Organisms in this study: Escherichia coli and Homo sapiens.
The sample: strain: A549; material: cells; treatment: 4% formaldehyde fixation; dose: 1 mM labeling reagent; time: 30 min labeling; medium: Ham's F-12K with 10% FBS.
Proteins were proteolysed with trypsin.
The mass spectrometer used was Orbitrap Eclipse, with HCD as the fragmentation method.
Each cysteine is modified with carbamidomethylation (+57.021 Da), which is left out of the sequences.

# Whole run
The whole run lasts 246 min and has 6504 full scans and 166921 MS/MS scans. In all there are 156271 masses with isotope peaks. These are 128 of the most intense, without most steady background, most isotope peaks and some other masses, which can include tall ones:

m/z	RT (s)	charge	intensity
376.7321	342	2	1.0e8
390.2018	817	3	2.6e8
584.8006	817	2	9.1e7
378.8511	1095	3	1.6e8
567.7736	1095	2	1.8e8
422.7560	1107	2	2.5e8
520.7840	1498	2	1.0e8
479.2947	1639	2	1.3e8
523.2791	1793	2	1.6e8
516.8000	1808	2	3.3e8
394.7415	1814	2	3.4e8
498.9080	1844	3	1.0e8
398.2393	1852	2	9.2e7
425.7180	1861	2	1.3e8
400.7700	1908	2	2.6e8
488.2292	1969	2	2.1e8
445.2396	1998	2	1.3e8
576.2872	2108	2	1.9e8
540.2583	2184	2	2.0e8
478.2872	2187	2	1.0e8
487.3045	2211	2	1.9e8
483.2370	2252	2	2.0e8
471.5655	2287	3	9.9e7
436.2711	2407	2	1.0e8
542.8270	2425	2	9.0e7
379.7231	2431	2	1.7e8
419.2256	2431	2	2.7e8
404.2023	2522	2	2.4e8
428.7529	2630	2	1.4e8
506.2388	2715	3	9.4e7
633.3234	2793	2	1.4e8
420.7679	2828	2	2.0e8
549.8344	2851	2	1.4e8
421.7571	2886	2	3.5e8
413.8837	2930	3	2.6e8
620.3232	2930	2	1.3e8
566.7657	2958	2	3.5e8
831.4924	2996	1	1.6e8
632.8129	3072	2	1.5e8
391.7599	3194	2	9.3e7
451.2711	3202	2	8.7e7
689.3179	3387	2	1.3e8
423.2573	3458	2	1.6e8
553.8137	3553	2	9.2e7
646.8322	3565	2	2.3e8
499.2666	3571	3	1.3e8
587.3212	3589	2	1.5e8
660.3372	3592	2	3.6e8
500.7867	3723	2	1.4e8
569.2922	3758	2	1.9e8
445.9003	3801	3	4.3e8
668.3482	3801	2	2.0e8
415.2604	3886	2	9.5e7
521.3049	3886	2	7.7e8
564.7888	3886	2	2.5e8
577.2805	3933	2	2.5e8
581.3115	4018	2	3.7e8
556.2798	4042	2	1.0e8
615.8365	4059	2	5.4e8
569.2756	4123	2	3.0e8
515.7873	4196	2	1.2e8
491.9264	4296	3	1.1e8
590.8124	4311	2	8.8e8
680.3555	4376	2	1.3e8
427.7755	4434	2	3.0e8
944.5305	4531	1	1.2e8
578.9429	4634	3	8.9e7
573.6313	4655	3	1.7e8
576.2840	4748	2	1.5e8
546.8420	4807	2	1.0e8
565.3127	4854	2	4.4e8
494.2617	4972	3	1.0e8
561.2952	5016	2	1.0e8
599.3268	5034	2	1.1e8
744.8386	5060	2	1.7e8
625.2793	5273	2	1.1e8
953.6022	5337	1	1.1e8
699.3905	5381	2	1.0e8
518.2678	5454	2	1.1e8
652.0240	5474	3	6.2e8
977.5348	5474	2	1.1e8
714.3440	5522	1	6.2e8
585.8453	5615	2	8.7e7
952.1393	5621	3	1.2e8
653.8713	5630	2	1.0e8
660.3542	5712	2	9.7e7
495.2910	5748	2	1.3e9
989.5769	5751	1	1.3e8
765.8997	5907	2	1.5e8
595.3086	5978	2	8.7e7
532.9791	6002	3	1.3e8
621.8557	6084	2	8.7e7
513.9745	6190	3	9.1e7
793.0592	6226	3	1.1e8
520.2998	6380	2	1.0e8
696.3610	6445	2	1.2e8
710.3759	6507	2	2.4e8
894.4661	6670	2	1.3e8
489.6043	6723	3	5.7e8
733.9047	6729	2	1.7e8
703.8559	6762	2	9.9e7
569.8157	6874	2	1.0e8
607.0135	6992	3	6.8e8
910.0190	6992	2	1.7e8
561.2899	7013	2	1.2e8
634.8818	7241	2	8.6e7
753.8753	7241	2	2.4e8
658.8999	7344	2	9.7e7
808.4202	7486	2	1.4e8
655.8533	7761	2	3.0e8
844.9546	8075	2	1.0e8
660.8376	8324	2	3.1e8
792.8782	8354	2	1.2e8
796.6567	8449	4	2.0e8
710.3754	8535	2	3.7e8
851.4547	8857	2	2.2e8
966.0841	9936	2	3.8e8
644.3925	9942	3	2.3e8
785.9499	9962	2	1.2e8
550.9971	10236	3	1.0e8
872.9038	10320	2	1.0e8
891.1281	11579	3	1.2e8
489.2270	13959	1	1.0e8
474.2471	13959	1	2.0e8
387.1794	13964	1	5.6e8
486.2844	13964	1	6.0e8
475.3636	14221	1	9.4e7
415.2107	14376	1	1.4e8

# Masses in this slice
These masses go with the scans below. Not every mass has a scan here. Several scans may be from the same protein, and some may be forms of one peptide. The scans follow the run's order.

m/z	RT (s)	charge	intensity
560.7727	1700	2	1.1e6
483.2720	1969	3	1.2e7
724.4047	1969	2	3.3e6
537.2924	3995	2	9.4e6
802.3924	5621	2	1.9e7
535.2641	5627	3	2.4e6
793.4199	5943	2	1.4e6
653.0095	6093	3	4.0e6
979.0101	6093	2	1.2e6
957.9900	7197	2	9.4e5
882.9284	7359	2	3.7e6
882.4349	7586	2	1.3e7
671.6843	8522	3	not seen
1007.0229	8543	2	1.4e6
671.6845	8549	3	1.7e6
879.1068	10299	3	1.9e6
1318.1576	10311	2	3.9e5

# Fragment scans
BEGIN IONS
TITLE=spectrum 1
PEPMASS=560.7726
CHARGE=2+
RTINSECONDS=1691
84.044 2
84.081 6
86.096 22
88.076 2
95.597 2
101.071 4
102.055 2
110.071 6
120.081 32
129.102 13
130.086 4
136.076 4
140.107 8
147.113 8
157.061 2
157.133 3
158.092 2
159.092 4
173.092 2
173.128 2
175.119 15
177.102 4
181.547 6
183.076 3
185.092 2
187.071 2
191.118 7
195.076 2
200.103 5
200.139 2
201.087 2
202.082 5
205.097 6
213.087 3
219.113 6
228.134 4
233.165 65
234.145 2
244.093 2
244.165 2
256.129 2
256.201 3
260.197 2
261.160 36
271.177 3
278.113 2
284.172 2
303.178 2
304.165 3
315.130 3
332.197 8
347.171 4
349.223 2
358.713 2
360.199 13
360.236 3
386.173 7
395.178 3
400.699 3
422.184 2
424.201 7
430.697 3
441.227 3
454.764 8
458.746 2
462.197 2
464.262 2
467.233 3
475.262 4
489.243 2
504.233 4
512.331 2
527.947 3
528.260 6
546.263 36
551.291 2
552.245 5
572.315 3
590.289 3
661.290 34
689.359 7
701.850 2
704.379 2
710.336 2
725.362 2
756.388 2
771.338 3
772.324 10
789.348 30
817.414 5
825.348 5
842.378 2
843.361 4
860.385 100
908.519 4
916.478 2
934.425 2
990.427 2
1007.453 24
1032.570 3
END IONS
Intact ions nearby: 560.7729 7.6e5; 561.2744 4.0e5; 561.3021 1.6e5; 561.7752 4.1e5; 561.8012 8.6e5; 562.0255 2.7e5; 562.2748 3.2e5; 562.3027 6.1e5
Best match: IFAQDGEGQR
Reliability: 99%
Ions assigned: 860.385 y8, 233.165 a2, 261.160 b2, 546.263 y5, 661.290 y6, 120.081 imm(F), 789.348 y7, 1007.453 y9, 86.096 imm(L/I), 175.119 y1, 360.199 y3, 772.324 y7-NH3, 332.197 b3, 386.173 y7-H2O 2+, 191.118 internal FA-CO, 219.113 internal FA, 200.103 internal AQ, 504.233 y9 2+, 843.361 y8-NH3, 347.171 internal FAQ, 101.071 imm(Q), 395.178 y7 2+, 315.130 internal AQD, 430.697 y8 2+, 771.338 y7-H2O, 244.093 internal QD, 422.184 y8-NH3 2+, 489.243 y4, 102.055 imm(E), 84.044 imm(E-H2O), 303.178 y2, 187.071 internal GE, 842.378 y8-H2O, 990.427 y9-NH3, 158.092 y1-NH3, 462.197 internal FAQD
Further peaks fit a co-eluting peptide: GFVQVDDGRK/2 at m/z 560.79, with 147.113 y1, 205.097 b2, 304.165 b3, 360.236 y3, 475.262 y4, 590.289 y5, 689.359 y6, 817.414 y7

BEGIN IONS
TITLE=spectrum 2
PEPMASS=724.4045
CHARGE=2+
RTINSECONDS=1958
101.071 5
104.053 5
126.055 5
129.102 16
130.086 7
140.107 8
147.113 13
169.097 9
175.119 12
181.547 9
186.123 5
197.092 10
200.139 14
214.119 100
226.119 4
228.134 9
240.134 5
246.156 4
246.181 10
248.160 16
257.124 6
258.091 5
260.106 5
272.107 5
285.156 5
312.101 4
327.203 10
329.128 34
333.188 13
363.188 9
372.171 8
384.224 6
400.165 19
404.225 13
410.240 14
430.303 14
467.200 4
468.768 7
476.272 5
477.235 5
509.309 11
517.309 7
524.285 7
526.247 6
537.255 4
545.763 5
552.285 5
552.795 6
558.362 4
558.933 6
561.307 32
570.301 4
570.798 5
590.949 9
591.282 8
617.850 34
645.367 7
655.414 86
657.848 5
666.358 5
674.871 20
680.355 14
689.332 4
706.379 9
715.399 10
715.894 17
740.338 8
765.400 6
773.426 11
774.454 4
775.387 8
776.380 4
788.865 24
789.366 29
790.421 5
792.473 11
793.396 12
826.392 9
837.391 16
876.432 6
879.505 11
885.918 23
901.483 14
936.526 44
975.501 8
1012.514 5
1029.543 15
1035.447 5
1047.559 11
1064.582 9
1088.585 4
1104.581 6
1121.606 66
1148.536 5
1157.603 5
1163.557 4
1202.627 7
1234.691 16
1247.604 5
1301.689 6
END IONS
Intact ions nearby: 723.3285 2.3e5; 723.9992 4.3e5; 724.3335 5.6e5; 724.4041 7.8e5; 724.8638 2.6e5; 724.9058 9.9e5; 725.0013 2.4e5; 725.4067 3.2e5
Best match: VNIGQGSHPQK[Propionyl]VK
Reliability: 90%
Ions assigned: 214.119 b2, 655.414 y5, 1121.606 y10, 936.526 y8, 617.850 y11 2+, 561.307 y10 2+, 674.871 y12 2+, 715.894 p-NH3 2+, 1234.691 y11, 129.102 y1-H2O, 410.240 internal PQK[Propionyl], 430.303 y3, 200.139 internal NI-CO, 147.113 y1, 793.396 b8, 792.473 y6, 1047.559 y9-NH3, 509.309 internal PQK[Propionyl]V, 879.505 y7, 327.203 b3, 246.181 y2, 197.092 b2-NH3, 715.399 p-H2O 2+, 1064.582 y9, 228.134 internal NI, 775.387 b8-H2O, 1202.627 b11, 468.768 y8 2+, 130.086 y1-NH3, 524.285 y9-NH3 2+, 552.795 y10-NH3 2+, 1104.581 y10-NH3, 1301.689 b12, 384.224 b4, 765.400 a8, 666.358 y12-NH3 2+, 285.156 internal NIG, 101.071 imm(Q), 186.123 a2, 558.362 y4, 226.119 internal PQ

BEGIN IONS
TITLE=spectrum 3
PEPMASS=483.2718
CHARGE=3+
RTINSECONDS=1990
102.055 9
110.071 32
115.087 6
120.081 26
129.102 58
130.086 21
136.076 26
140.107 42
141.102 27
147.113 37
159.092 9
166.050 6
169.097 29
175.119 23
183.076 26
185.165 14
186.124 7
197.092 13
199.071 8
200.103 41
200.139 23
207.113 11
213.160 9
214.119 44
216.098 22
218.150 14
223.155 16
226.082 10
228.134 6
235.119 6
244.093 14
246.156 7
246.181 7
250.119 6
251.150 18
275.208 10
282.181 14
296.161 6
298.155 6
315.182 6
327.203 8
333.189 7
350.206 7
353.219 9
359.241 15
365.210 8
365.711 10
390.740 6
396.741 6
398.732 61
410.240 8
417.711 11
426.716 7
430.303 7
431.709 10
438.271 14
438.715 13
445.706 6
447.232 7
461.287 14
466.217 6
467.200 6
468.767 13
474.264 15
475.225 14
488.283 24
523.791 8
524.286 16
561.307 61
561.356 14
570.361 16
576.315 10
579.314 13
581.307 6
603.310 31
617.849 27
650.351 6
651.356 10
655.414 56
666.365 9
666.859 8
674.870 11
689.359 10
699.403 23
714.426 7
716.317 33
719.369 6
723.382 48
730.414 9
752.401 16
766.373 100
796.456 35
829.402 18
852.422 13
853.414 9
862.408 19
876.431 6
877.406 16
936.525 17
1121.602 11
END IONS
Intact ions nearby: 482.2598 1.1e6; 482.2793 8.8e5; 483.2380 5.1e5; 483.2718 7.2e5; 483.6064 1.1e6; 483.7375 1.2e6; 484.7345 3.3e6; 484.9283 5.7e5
Same neutral mass as scan 2, in a different charge state. Recurring here: that scan's y3, y5, y8, y8 2+, y10, y10 2+, y11 2+ and y12 2+.
Best match: VNIGQGSHPQK[Propionyl]VK
Reliability: 90%
Ions assigned: 561.307 y10 2+, 129.102 y1-H2O, 655.414 y5, 214.119 b2, 147.113 y1, 110.071 imm(H), 617.849 y11 2+, 130.086 y1-NH3, 936.525 y8, 524.286 y9-NH3 2+, 197.092 b2-NH3, 468.767 y8 2+, 1121.602 y10, 674.870 y12 2+, 651.356 b12 2+, 327.203 b3, 410.240 internal PQK[Propionyl], 523.791 y9-H2O 2+, 186.124 a2, 430.303 y3, 246.181 y2, 396.741 y6 2+

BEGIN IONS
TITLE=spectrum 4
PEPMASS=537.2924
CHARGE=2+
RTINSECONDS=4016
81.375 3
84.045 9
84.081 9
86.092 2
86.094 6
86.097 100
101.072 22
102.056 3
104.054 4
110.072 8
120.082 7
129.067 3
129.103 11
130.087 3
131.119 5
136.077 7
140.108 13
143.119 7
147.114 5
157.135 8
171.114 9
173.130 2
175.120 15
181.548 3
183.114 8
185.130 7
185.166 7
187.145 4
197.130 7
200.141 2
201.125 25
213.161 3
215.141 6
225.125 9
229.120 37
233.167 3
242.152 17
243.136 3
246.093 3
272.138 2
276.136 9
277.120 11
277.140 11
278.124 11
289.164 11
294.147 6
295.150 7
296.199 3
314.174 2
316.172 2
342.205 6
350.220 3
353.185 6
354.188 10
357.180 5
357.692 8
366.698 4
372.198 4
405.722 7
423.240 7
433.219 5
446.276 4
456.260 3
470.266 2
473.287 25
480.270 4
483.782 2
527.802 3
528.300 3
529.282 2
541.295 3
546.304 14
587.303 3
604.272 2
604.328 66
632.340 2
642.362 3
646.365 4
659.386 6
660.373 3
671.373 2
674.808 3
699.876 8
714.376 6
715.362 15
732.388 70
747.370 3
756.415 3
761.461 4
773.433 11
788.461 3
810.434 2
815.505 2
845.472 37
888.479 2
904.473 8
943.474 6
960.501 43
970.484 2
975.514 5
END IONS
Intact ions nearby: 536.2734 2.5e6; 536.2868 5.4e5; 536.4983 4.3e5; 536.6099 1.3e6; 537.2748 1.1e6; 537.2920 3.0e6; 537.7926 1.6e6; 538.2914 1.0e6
Best match: IDIQMK[Propionyl]NR
Reliability: 90%
Ions assigned: 86.097 imm(L/I), 732.388 y5, 604.328 y4, 960.501 y7, 229.120 b2, 845.472 y6, 201.125 a2, 473.287 y3, 101.072 imm(Q), 242.152 internal IQ, 715.362 y5-NH3, 175.120 y1, 289.164 y2, 84.045 imm(Q-NH3), 423.240 y6 2+, 943.474 y7-NH3, 342.205 b3, 357.180 internal DIQ, 104.054 imm(M), 366.698 y5 2+, 587.303 y4-NH3, 456.260 y3-NH3, 470.266 b4, 272.138 y2-NH3, 316.172 internal MK[Propionyl]

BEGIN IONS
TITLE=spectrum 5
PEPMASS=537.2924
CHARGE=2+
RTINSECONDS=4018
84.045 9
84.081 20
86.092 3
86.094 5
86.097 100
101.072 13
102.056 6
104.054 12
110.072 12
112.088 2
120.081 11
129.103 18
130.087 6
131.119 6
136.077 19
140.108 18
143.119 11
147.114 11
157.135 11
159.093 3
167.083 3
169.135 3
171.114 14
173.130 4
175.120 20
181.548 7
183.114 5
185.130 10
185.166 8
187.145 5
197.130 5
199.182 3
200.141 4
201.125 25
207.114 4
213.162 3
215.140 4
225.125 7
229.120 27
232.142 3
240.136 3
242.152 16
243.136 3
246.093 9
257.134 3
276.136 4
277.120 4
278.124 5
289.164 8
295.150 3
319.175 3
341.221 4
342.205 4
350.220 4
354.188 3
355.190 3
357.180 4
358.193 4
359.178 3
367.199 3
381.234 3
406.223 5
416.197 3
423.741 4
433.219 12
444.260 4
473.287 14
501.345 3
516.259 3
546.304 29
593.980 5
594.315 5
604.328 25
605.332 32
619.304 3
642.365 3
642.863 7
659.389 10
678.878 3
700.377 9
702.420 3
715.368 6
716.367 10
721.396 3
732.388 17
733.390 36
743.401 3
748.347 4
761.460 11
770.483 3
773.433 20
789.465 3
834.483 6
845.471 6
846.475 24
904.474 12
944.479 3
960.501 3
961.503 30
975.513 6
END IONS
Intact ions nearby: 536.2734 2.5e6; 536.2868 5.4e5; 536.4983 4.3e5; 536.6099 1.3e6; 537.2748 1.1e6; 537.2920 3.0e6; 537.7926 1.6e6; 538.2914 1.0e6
The same precursor as scan 4 and at about the same time. Recurring here: that scan's b3, y1, y2, y3, y4, y5, y6 and y7.
Best match: IDIQMK[Propionyl]NR
Reliability: 90%
Ions assigned: 86.097 imm(L/I), 229.120 b2, 201.125 a2, 604.328 y4, 175.120 y1, 732.388 y5, 473.287 y3, 101.072 imm(Q), 104.054 imm(M), 84.045 imm(Q-NH3), 289.164 y2, 845.471 y6, 357.180 internal DIQ, 342.205 b3, 960.501 y7, 112.088 imm(R-NH3)

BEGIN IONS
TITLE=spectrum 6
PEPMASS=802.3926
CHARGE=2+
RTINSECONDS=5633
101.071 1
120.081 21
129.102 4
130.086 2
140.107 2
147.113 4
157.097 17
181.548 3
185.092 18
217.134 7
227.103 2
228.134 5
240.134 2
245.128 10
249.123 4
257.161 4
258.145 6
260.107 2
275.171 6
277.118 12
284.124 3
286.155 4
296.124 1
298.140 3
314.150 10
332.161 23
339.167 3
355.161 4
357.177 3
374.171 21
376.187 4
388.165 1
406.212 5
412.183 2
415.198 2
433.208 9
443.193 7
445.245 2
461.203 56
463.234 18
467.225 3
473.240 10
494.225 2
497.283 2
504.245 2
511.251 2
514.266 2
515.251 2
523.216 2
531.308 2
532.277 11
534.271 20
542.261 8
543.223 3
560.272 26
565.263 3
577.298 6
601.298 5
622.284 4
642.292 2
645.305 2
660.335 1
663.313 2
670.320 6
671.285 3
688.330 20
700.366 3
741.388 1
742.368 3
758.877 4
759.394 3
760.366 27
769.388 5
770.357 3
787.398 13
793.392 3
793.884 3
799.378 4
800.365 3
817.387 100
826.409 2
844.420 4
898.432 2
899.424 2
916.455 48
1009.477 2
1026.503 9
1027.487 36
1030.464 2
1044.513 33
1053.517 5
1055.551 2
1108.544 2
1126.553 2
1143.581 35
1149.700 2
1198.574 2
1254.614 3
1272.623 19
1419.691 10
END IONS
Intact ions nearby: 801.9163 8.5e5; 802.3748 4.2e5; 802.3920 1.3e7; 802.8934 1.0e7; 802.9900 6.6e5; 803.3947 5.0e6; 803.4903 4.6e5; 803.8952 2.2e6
Best match: SPFEVQVGPEAGMQK
Reliability: 99%
Ions assigned: 817.387 y8, 461.203 b4, 916.455 y9, 1027.487 y10-NH3, 1143.581 y11, 1044.513 y10, 760.366 y7, 560.272 b5, 332.161 b3, 374.171 internal PFE, 120.081 imm(F), 688.330 b6, 534.271 y5, 1272.623 y12, 463.234 y4, 185.092 b2, 157.097 a2, 787.398 b7, 277.118 internal FE, 532.277 a5, 314.150 b3-H2O, 1419.691 y13, 473.240 internal PFEV, 245.128 internal PF, 433.208 a4, 1026.503 y10-H2O, 542.261 b5-H2O, 217.134 internal PF-CO, 443.193 b4-H2O, 275.171 y2, 258.145 y2-NH3, 670.320 b6-H2O, 406.212 y3, 601.298 internal PFEVQ, 228.134 internal VQ, 769.388 b7-H2O, 257.161 y2-H2O, 758.877 y14 2+, 147.113 y1, 376.187 internal FEV, 844.420 b8, 799.378 y8-H2O, 129.102 y1-H2O, 355.161 internal GPEA, 249.123 internal FE-CO, 298.140 internal PEA, 793.392 p-H2O 2+, 800.365 y8-NH3, 1254.614 y12-H2O, 700.366 internal PFEVQV, 357.177 internal EVQ, 339.167 internal EVQ-H2O, 284.124 internal GPE, 793.884 p-NH3 2+, 504.245 internal FEVQ, 260.107 internal MQ, 130.086 y1-NH3, 227.103 internal PE, 663.313 y6, 1198.574 b12, 899.424 y9-NH3, 1126.553 y11-NH3, 645.305 y6-H2O, 826.409 b8-H2O, 660.335 a6, 101.071 imm(Q), 388.165 internal AGMQ

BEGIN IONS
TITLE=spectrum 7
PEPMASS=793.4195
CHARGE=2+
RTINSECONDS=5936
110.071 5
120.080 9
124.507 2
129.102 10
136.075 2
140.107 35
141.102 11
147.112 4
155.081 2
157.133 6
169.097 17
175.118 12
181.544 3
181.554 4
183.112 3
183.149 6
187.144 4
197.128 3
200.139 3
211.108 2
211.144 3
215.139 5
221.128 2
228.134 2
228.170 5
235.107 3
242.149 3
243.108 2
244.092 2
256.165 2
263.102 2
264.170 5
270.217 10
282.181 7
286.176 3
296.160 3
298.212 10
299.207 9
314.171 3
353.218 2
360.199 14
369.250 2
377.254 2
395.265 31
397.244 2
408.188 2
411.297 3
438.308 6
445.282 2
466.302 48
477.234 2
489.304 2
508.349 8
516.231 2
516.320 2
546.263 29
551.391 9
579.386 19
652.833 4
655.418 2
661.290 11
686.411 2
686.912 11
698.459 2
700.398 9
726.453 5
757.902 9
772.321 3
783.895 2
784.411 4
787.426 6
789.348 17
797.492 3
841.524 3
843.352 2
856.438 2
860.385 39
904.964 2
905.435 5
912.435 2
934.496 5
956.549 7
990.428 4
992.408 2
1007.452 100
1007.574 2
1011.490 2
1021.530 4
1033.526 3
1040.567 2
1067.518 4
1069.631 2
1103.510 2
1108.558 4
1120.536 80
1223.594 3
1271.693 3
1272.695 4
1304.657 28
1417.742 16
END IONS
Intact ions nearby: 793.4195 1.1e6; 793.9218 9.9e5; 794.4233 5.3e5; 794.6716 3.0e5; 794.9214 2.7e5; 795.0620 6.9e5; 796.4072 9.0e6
Relative to scan 1, this peptide measures about 465.29 Da heavier. The peaks in common include scan 1's y1, y3, y5, y6, y7, y8 and y9. Moved by the same mass: scan 1's b2 to 726.453 (b6 here), b3 to 797.492 (b7 here).
Best match: APLK[Propionyl]IFAQDGEGQR
Reliability: 90%
Ions assigned: 1007.452 y9, 1120.536 y10, 466.302 b4, 860.385 y8, 395.265 internal PLK[Propionyl], 546.263 y5, 1304.657 y11, 579.386 b5, 169.097 b2, 789.348 y7, 1417.742 y12, 360.199 y3, 175.118 y1, 141.102 a2, 661.290 y6, 270.217 internal LK[Propionyl]-CO, 298.212 internal LK[Propionyl], 757.902 y13 2+, 120.080 imm(F), 551.391 a5, 508.349 internal PLK[Propionyl]I, 282.181 b3, 183.149 internal PL-CO, 438.308 a4, 264.170 b3-H2O, 726.453 b6, 990.428 y9-NH3, 652.833 y11 2+, 784.411 p-H2O 2+, 411.297 internal LK[Propionyl]I, 772.321 y7-NH3, 797.492 b7, 211.144 internal PL, 244.092 internal QD, 445.282 internal K[Propionyl]IF, 1040.567 b9, 1103.510 y10-NH3, 655.418 internal PLK[Propionyl]IF, 516.320 internal K[Propionyl]IFA, 843.352 y8-NH3, 698.459 a6

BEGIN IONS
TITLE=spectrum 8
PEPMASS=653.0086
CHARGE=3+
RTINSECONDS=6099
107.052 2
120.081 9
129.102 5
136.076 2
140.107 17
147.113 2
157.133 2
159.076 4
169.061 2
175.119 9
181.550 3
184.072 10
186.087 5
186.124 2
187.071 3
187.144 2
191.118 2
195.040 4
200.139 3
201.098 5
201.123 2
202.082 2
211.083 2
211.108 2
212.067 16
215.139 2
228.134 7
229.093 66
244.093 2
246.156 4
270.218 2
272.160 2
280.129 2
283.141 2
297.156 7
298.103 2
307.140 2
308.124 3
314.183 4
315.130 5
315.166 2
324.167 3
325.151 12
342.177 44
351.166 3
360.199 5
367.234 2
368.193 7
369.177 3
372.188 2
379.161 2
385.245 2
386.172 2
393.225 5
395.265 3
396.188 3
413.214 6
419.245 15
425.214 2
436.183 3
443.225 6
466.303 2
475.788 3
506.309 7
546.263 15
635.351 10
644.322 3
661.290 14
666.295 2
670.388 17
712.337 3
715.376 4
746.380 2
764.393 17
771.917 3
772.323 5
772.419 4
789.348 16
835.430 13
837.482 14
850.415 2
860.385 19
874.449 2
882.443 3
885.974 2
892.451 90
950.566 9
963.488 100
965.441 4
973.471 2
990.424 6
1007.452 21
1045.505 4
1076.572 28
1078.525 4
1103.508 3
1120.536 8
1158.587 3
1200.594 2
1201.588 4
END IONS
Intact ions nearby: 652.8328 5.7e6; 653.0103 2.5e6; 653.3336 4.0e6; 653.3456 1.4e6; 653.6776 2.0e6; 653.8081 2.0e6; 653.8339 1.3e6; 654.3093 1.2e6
Compared with scan 7, this peptide measures about 371.18 Da heavier. The peaks in common include scan 7's y1, y3, y5, y6, y7, y8, y9 and y10. Shifted by that mass: that scan's b4 to 837.482 (b8 here), b5 to 950.566 (b9 here).
Best match: DAGKAPLK[Propionyl]IFAQDGEGQR
Reliability: 90%
Ions assigned: 1007.452 y9, 860.385 y8, 789.348 y7, 546.263 y5, 419.245 b8 2+, 661.290 y6, 837.482 b8, 635.351 b7-H2O, 950.566 b9, 120.081 imm(F), 175.119 y1, 1120.536 y10, 990.424 y9-NH3, 443.225 b5, 360.199 y3, 772.323 y7-NH3, 315.130 internal AQD, 159.076 a2, 475.788 b9 2+, 395.265 internal PLK[Propionyl], 187.071 b2, 644.322 y11-NH3 2+, 1103.508 y10-NH3, 386.172 y7-H2O 2+, 425.214 b5-H2O, 244.093 b3, 466.303 internal APLK[Propionyl], 372.188 b4, 169.061 b2-H2O, 885.974 y16 2+

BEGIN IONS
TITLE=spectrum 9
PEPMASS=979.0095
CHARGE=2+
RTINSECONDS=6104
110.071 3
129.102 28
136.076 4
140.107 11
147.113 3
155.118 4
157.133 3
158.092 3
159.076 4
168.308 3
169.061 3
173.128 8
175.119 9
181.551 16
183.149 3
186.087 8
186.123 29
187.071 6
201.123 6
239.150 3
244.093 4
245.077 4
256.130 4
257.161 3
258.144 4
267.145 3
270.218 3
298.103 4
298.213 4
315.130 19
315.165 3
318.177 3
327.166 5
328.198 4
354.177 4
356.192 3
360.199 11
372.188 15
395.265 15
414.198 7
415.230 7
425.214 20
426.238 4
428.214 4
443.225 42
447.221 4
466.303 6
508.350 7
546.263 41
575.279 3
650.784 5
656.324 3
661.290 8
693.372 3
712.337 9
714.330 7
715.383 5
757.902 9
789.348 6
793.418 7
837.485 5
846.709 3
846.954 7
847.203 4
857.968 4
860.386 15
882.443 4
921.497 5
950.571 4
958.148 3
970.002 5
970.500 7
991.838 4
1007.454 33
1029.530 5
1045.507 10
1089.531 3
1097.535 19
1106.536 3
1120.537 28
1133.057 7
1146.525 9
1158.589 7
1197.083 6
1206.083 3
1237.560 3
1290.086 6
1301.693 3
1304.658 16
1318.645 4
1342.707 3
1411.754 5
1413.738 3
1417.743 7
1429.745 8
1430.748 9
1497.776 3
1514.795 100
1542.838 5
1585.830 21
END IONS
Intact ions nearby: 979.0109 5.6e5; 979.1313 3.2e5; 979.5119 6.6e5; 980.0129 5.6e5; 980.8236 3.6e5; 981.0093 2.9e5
The same neutral mass as scan 8, in a different charge state and at about the same time. Shared peaks include scan 8's y1, y3, y5, y6, y7, y8, y9 and y10.
Best match: DAGKAPLK[Propionyl]IFAQDGEGQR
Reliability: 90%
Ions assigned: 1514.795 y13, 443.225 b5, 546.263 y5, 1007.454 y9, 186.123 internal GK, 1120.537 y10, 1585.830 y14, 425.214 b5-H2O, 315.130 internal AQD, 1304.658 y11, 860.386 y8, 372.188 b4, 395.265 internal PLK[Propionyl], 360.199 y3, 175.119 y1, 757.902 y13 2+, 661.290 y6, 186.087 internal GQ, 1417.743 y12, 415.230 a5, 970.500 p-NH3 2+, 508.350 internal PLK[Propionyl]I, 793.418 y14 2+, 789.348 y7, 187.071 b2, 466.303 internal APLK[Propionyl], 921.497 y17 2+, 970.002 p-H2O 2+, 837.485 b8, 1411.754 b13, 328.198 internal AGKA, 354.177 b4-H2O, 950.571 b9, 159.076 a2, 244.093 b3, 298.213 internal LK[Propionyl], 1497.776 y13-NH3, 257.161 internal AGK, 158.092 y1-NH3, 270.218 internal LK[Propionyl]-CO, 169.061 b2-H2O

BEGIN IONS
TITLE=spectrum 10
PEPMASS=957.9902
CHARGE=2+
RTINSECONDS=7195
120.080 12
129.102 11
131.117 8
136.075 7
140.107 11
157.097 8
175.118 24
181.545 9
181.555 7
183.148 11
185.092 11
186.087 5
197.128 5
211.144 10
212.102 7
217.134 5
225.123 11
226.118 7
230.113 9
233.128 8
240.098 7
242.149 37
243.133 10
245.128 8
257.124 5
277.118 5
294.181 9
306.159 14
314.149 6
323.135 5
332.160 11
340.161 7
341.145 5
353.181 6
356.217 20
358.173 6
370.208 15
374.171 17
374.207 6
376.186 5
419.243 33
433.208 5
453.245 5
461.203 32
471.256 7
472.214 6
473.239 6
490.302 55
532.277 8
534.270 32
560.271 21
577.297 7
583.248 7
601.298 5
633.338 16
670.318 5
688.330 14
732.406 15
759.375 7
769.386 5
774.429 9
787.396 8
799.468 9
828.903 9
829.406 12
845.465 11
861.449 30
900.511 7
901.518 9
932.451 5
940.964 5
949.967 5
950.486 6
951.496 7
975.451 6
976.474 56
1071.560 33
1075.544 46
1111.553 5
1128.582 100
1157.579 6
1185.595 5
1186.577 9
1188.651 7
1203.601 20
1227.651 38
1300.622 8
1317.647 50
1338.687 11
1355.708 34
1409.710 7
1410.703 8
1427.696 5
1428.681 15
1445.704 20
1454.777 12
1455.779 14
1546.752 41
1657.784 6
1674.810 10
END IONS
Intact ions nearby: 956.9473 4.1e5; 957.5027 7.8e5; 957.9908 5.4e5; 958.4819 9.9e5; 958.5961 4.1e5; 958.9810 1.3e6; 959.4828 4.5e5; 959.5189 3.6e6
Compared with scan 6, the neutral mass is about 311.20 Da heavier. The peaks in common include that scan's b2, b3, b4, b5, b6 and b7. Moved by the same mass: that scan's y4 to 774.429 (y6 here), y5 to 845.465 (y7 here), y7 to 1071.560 (y9 here), y8 to 1128.582 (y10 here), y9 to 1227.651 (y11 here).
Best match: SPFEVQVGPEAGMQK[Propionyl]VR
Reliability: 85%
Other contenders: another sequence or form, 15%
Ions assigned: 1128.582 y10, 1227.651 y11, 1355.708 y12, 1071.560 y9, 461.203 b4, 175.118 y1, 560.271 b5, 374.171 internal PFE, 688.330 b6, 1455.779 y13 isotope, 1454.777 y13, 120.080 imm(F), 185.092 b2, 332.160 b3, 1338.687 y12-NH3, 845.465 y7, 774.429 y6, 157.097 a2, 532.277 a5, 787.396 b7, 314.149 b3-H2O, 473.239 internal PFEV, 433.208 a4, 670.318 b6-H2O, 1111.553 y10-NH3, 376.186 internal FEV, 601.298 internal PFEVQ, 769.386 b7-H2O

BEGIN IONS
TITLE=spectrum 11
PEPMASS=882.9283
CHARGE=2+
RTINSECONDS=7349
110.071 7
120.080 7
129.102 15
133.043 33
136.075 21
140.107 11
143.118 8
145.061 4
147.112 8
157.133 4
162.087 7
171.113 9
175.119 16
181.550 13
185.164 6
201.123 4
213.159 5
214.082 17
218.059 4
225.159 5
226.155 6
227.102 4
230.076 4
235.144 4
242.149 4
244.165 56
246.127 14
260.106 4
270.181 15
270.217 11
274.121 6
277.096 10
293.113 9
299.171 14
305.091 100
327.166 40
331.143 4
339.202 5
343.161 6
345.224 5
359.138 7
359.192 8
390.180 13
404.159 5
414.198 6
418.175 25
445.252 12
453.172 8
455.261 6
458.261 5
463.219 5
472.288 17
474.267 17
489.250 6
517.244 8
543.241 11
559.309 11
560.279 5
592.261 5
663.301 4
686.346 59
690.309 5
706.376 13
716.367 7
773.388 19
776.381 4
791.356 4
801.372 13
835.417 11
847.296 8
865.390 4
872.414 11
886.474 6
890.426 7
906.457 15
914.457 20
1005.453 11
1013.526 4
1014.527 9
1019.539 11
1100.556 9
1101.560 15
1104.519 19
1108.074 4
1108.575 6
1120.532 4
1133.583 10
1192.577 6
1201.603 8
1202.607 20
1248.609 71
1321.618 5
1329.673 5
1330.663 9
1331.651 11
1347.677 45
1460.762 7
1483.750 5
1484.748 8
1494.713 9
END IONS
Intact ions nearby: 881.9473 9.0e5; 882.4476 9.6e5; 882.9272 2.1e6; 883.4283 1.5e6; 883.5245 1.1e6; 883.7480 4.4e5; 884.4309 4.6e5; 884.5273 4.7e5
Best match: SGCIVN[Deamidated]NLAEFTVDPK
Reliability: 95%
Ions assigned: 305.091 b3, 1248.609 y11, 244.165 y2, 1347.677 y12, 133.043 imm(C(cam)), 418.175 b4, 129.102 y1-H2O, 906.457 y8, 299.171 internal NLA, 706.376 y6, 390.180 a4, 1019.539 y9, 559.309 y5, 835.417 y7, 1133.583 y10, 277.096 a3, 1330.663 y12-NH3, 147.112 y1, 359.192 y3, 517.244 b5, 120.080 imm(F), 1460.762 y13, 226.155 y2-H2O, 414.198 internal N[Deamidated]NLA, 343.161 internal N[Deamidated]NL, 489.250 a5, 463.219 internal FTVD, 1329.673 y12-H2O, 458.261 y4, 145.061 b2, 331.143 internal GCI

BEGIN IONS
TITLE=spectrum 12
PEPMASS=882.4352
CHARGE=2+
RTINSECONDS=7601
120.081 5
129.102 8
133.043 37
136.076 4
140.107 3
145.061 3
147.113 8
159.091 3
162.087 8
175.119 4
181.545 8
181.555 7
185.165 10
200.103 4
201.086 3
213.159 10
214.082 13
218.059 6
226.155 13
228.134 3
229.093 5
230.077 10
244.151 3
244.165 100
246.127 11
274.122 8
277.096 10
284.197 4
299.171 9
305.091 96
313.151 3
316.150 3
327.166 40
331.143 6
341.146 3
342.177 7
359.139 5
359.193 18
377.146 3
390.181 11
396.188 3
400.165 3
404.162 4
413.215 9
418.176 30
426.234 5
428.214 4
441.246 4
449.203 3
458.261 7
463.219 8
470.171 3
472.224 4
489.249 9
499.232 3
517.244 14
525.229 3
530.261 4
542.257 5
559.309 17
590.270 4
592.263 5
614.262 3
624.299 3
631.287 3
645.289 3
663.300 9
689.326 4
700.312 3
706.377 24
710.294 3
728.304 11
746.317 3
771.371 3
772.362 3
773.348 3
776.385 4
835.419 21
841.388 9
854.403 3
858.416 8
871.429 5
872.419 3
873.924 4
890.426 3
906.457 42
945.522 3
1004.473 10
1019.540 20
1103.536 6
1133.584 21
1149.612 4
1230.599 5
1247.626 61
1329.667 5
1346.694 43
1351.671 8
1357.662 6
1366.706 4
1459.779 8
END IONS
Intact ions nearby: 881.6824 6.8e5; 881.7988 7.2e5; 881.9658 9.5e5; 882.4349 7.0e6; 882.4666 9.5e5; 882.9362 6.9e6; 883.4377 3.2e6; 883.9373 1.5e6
Against scan 11, the neutral mass is about 0.99 Da lighter. Recurring here: that scan's y3, y4, y5, y6, y7, y8, y9 and y10. Shifted by that mass: that scan's y11 to 1247.626, y12 to 1346.694, y13 to 1459.779.
Best match: SGCIVNNLAEFTVDPK
Reliability: 99%
Ions assigned: 244.165 y2, 305.091 b3, 1247.626 y11, 1346.694 y12, 906.457 y8, 133.043 imm(C(cam)), 418.176 b4, 706.377 y6, 1133.584 y10, 835.419 y7, 1019.540 y9, 359.193 y3, 559.309 y5, 517.244 b5, 226.155 y2-H2O, 246.127 internal CI-CO, 728.304 b7-NH3, 390.181 a4, 277.096 a3, 213.159 internal IV, 185.165 internal IV-CO, 299.171 internal NLA, 489.249 a5, 841.388 b8-NH3, 413.215 internal NNLA, 274.122 internal CI, 129.102 y1-H2O, 147.113 y1, 463.219 internal FTVD, 1459.779 y13, 858.416 b8, 458.261 y4, 342.177 internal NNL, 218.059 internal GC, 331.143 internal GCI, 1329.667 y12-NH3, 229.093 internal NN, 120.081 imm(F), 1230.599 y11-NH3, 441.246 internal IVNN, 428.214 internal NLAE, 873.924 p-NH3 2+, 316.150 internal TVD, 631.287 b6, 614.262 b6-NH3, 145.061 b2, 499.232 b5-H2O, 228.134 internal NL, 400.165 b4-H2O, 449.203 internal AEFT, 201.086 internal AE

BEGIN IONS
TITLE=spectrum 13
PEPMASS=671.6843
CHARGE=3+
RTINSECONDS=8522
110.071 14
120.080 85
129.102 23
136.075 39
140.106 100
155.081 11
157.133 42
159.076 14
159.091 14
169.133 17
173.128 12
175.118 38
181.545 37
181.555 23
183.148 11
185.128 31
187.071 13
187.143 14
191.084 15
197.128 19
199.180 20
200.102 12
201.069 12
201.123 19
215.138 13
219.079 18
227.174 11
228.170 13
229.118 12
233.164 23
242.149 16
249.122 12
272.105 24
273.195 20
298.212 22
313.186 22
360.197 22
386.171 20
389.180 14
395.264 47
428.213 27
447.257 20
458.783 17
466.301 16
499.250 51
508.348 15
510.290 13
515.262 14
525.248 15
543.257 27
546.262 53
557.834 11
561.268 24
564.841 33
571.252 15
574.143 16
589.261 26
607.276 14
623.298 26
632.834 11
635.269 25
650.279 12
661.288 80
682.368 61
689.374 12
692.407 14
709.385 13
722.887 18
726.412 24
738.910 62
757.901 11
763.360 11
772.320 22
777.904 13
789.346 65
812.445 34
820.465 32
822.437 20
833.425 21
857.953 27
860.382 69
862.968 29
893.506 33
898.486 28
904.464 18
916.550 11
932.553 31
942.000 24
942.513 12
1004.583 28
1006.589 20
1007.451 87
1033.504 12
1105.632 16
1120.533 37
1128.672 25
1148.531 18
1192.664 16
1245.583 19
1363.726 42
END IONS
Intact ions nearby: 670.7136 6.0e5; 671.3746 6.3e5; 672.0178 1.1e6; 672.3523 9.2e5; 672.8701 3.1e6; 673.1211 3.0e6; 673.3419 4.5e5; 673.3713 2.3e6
Against scan 9, the neutral mass is about 56.03 Da heavier. Shared peaks include scan 9's y3, y5, y6, y7, y8, y9, y10 and y13 2+. Moved by the same mass: scan 9's b4 to 428.213, b5 to 499.250, b8 to 893.506, b9 to 1006.589.
Best match: DAGK[Propionyl]APLK[Propionyl]IFAQDGEGQR
Reliability: 85%
Other contenders: another sequence or form, 15%
Ions assigned: 1007.451 y9, 120.080 imm(F), 661.288 y6, 860.382 y8, 789.346 y7, 546.262 y5, 499.250 b5, 395.264 internal PLK[Propionyl], 175.118 y1, 1120.533 y10, 893.506 b8, 428.213 b4, 313.186 internal AGK[Propionyl], 772.320 y7-NH3, 360.197 y3, 447.257 b8 2+, 386.171 y7-H2O 2+, 1006.589 b9, 466.301 internal K[Propionyl]APL, 508.348 internal PLK[Propionyl]I, 159.076 a2, 187.071 b2, 709.385 b7, 757.901 y13 2+

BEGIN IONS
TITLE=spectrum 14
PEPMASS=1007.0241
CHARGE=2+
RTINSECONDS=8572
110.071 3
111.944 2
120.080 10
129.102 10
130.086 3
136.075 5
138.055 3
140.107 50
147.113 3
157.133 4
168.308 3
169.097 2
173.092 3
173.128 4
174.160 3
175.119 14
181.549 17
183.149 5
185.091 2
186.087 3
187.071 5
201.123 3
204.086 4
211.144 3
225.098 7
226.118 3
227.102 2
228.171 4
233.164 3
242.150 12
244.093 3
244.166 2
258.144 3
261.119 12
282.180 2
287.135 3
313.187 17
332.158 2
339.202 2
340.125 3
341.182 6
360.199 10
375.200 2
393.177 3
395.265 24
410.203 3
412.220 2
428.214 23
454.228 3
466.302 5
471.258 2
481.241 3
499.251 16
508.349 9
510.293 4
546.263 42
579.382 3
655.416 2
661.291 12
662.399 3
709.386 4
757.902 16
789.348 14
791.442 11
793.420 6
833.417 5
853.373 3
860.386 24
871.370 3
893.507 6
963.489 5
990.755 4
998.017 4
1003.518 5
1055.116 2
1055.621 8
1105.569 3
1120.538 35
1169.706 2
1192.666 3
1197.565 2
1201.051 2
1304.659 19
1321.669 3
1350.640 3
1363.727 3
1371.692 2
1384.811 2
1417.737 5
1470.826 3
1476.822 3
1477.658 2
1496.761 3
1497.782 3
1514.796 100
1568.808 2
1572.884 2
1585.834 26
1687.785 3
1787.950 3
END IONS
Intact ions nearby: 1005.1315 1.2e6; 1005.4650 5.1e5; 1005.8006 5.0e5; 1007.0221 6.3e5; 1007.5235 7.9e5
The same neutral mass as scan 13, at another charge. Recurring here: that scan's y1, y3, y5, y6, y7, y8, y10 and y13 2+.
Best match: DAGK[Propionyl]APLK[Propionyl]IFAQDGEGQR
Reliability: 90%
Ions assigned: 1514.796 y13, 546.263 y5, 1120.538 y10, 1585.834 y14, 860.386 y8, 395.265 internal PLK[Propionyl], 428.214 b4, 1304.659 y11, 313.187 internal AGK[Propionyl], 499.251 b5, 757.902 y13 2+, 789.348 y7, 175.119 y1, 661.291 y6, 242.150 internal GK[Propionyl], 120.080 imm(F), 360.199 y3, 508.349 internal PLK[Propionyl]I, 793.420 y14 2+, 893.507 b8, 187.071 b2, 183.149 internal PL-CO, 466.302 internal K[Propionyl]APL, 1417.737 y12, 998.017 p-H2O 2+, 709.386 b7, 211.144 internal PL, 244.093 b3, 481.241 b5-H2O, 410.203 b4-H2O, 1497.782 y13-NH3, 186.087 internal GQ, 282.180 internal APL, 471.258 a5, 655.416 internal PLK[Propionyl]IF, 169.097 internal AP, 1568.808 y14-NH3

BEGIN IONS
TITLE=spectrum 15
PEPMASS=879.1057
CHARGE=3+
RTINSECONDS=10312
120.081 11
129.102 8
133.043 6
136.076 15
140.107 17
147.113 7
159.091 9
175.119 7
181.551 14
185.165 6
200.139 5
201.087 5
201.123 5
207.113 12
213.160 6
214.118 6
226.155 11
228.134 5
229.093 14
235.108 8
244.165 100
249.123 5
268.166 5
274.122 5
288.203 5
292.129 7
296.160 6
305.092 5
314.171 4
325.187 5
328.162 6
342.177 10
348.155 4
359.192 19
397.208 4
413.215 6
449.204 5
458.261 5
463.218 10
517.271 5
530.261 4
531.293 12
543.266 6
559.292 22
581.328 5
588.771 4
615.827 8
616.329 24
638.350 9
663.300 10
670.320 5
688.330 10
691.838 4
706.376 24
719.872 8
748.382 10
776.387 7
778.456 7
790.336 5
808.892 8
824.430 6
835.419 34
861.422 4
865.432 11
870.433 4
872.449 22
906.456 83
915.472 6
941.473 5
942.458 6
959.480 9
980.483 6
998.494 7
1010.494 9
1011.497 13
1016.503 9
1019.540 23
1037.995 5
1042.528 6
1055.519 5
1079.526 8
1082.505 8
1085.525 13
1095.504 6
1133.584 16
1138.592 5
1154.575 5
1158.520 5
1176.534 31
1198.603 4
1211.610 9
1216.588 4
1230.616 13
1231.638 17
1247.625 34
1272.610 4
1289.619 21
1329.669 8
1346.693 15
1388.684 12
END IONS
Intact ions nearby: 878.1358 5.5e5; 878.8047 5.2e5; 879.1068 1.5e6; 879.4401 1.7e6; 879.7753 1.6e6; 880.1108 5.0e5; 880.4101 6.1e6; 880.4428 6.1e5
Relative to scan 12, this peptide measures about 871.44 Da heavier. Shared peaks include scan 12's y4, y6, y7, y8, y9, y10, y11 and y12. Shifted by that mass: that scan's b2 to 1016.503 (b10 here), b3 to 1176.534 (b11 here), b4 to 1289.619 (b12 here), b5 to 1388.684 (b13 here).
Best match: AYGPGLEK[Propionyl]SGCIVNNLAEFTVDPK
Reliability: 90%
Ions assigned: 244.165 y2, 906.456 y8, 1247.625 y11, 835.419 y7, 1176.534 b11, 706.376 y6, 1019.540 y9, 559.292 b6, 872.449 b8, 1289.619 b12, 359.192 y3, 1133.584 y10, 136.076 imm(Y), 1346.693 y12, 229.093 internal NN, 531.293 a6, 1388.684 b13, 207.113 a2, 226.155 y2-H2O, 120.081 imm(F), 865.432 b16 2+, 342.177 internal NNL, 688.330 b7, 463.218 internal FTVD, 1016.503 b10, 959.480 b9, 1329.669 y12-NH3, 808.892 b15 2+, 129.102 y1-H2O, 235.108 b2, 147.113 y1, 998.494 b10-H2O, 292.129 b3, 328.162 internal VNN, 133.043 imm(C(cam)), 185.165 internal IV-CO, 296.160 internal EK[Propionyl]-H2O, 214.118 internal VN, 942.458 b9-NH3, 213.160 internal IV, 413.215 internal NNLA, 1158.520 b11-H2O, 305.092 internal SGC, 228.134 internal NL, 274.122 b3-H2O, 458.261 y4, 201.087 internal AE, 449.204 internal AEFT, 325.187 internal GPGL, 581.328 internal PGLEK[Propionyl], 670.320 b7-H2O, 201.123 internal TV, 200.139 internal NL-CO, 941.473 b9-H2O, 249.123 internal FT, 268.166 internal PGL, 588.771 b11 2+, 397.208 internal PGLE, 314.171 internal EK[Propionyl], 348.155 internal AEF

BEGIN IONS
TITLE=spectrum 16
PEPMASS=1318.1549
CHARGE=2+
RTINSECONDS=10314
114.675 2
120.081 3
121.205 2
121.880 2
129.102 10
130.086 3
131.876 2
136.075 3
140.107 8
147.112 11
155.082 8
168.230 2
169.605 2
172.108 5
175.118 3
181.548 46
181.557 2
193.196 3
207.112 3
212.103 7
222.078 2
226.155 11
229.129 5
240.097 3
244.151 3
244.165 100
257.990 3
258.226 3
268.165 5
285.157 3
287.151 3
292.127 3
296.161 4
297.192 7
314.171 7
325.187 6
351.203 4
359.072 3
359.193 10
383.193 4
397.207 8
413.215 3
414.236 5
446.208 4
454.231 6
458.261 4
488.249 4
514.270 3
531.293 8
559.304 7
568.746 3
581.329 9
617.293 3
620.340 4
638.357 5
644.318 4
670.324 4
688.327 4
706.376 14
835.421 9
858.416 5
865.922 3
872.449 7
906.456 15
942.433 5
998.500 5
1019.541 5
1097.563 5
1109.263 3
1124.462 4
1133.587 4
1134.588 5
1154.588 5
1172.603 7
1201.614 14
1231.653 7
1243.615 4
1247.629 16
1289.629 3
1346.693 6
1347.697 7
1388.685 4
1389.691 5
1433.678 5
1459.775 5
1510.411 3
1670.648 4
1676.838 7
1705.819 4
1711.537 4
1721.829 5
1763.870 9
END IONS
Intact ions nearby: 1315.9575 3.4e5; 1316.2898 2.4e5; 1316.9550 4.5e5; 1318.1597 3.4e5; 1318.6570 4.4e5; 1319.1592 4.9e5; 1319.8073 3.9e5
The same neutral mass as scan 15, at another charge and at about the same time. The peaks in common include that scan's y4, y6, y7, y8, y9, y10, y11 and y12.
Best match: AYGPGLEK[Propionyl]SGCIVNNLAEFTVDPK
Reliability: 90%
Ions assigned: 244.165 y2, 1247.629 y11, 906.456 y8, 706.376 y6, 226.155 y2-H2O, 147.112 y1, 129.102 y1-H2O, 359.193 y3, 835.421 y7, 1763.870 y16, 581.329 internal PGLEK[Propionyl], 397.207 internal PGLE, 155.082 internal GP, 559.304 y5, 1172.603 y21 2+, 212.103 internal GPG, 1676.838 y15, 872.449 b8, 1347.697 y12 isotope, 314.171 internal EK[Propionyl], 325.187 internal GPGL, 1346.693 y12, 1389.691 b13 isotope, 998.500 b10-H2O, 268.165 internal PGL, 1019.541 y9, 1134.588 y10 isotope, 1459.775 y13, 458.261 y4, 688.327 b7, 296.161 internal EK[Propionyl]-H2O, 1388.685 b13, 670.324 b7-H2O, 1133.587 y10, 446.208 b5, 130.086 y1-NH3, 1289.629 b12, 120.081 imm(F), 136.075 imm(Y), 292.127 b3, 413.215 internal NNLA, 207.112 a2

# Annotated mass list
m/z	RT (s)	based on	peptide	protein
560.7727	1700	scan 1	IFAQDGEGQR	FLNB
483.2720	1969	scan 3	VNIGQGSHPQK[Propionyl]VK	FLNB
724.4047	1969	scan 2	VNIGQGSHPQK[Propionyl]VK	FLNB
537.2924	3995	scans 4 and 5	IDIQMK[Propionyl]NR	FLNB
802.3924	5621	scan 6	SPFEVQVGPEAGMQK	FLNB
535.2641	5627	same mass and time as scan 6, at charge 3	SPFEVQVGPEAGMQK	FLNB
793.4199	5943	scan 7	APLK[Propionyl]IFAQDGEGQR	FLNB
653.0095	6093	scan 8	DAGKAPLK[Propionyl]IFAQDGEGQR	FLNB
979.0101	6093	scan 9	DAGKAPLK[Propionyl]IFAQDGEGQR	FLNB
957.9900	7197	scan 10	SPFEVQVGPEAGMQK[Propionyl]VR	FLNB
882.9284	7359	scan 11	SGCIVN[Deamidated]NLAEFTVDPK	FLNB
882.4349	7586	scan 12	SGCIVNNLAEFTVDPK	FLNB
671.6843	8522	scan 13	DAGK[Propionyl]APLK[Propionyl]IFAQDGEGQR	FLNB
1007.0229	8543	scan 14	DAGK[Propionyl]APLK[Propionyl]IFAQDGEGQR	FLNB
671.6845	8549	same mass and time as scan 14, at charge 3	DAGK[Propionyl]APLK[Propionyl]IFAQDGEGQR	FLNB
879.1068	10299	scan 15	AYGPGLEK[Propionyl]SGCIVNNLAEFTVDPK	FLNB
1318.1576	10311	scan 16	AYGPGLEK[Propionyl]SGCIVNNLAEFTVDPK	FLNB

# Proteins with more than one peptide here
- Scans 1, 2, 3, 4, 5, 6, 7, 8, 9, 10, 11, 12, 13, 14, 15 and 16: 9 peptides of Filamin-B (FLNB, O75369). These scans cover residues 537-553, 650-699 and 734-746 of its 2602 residues.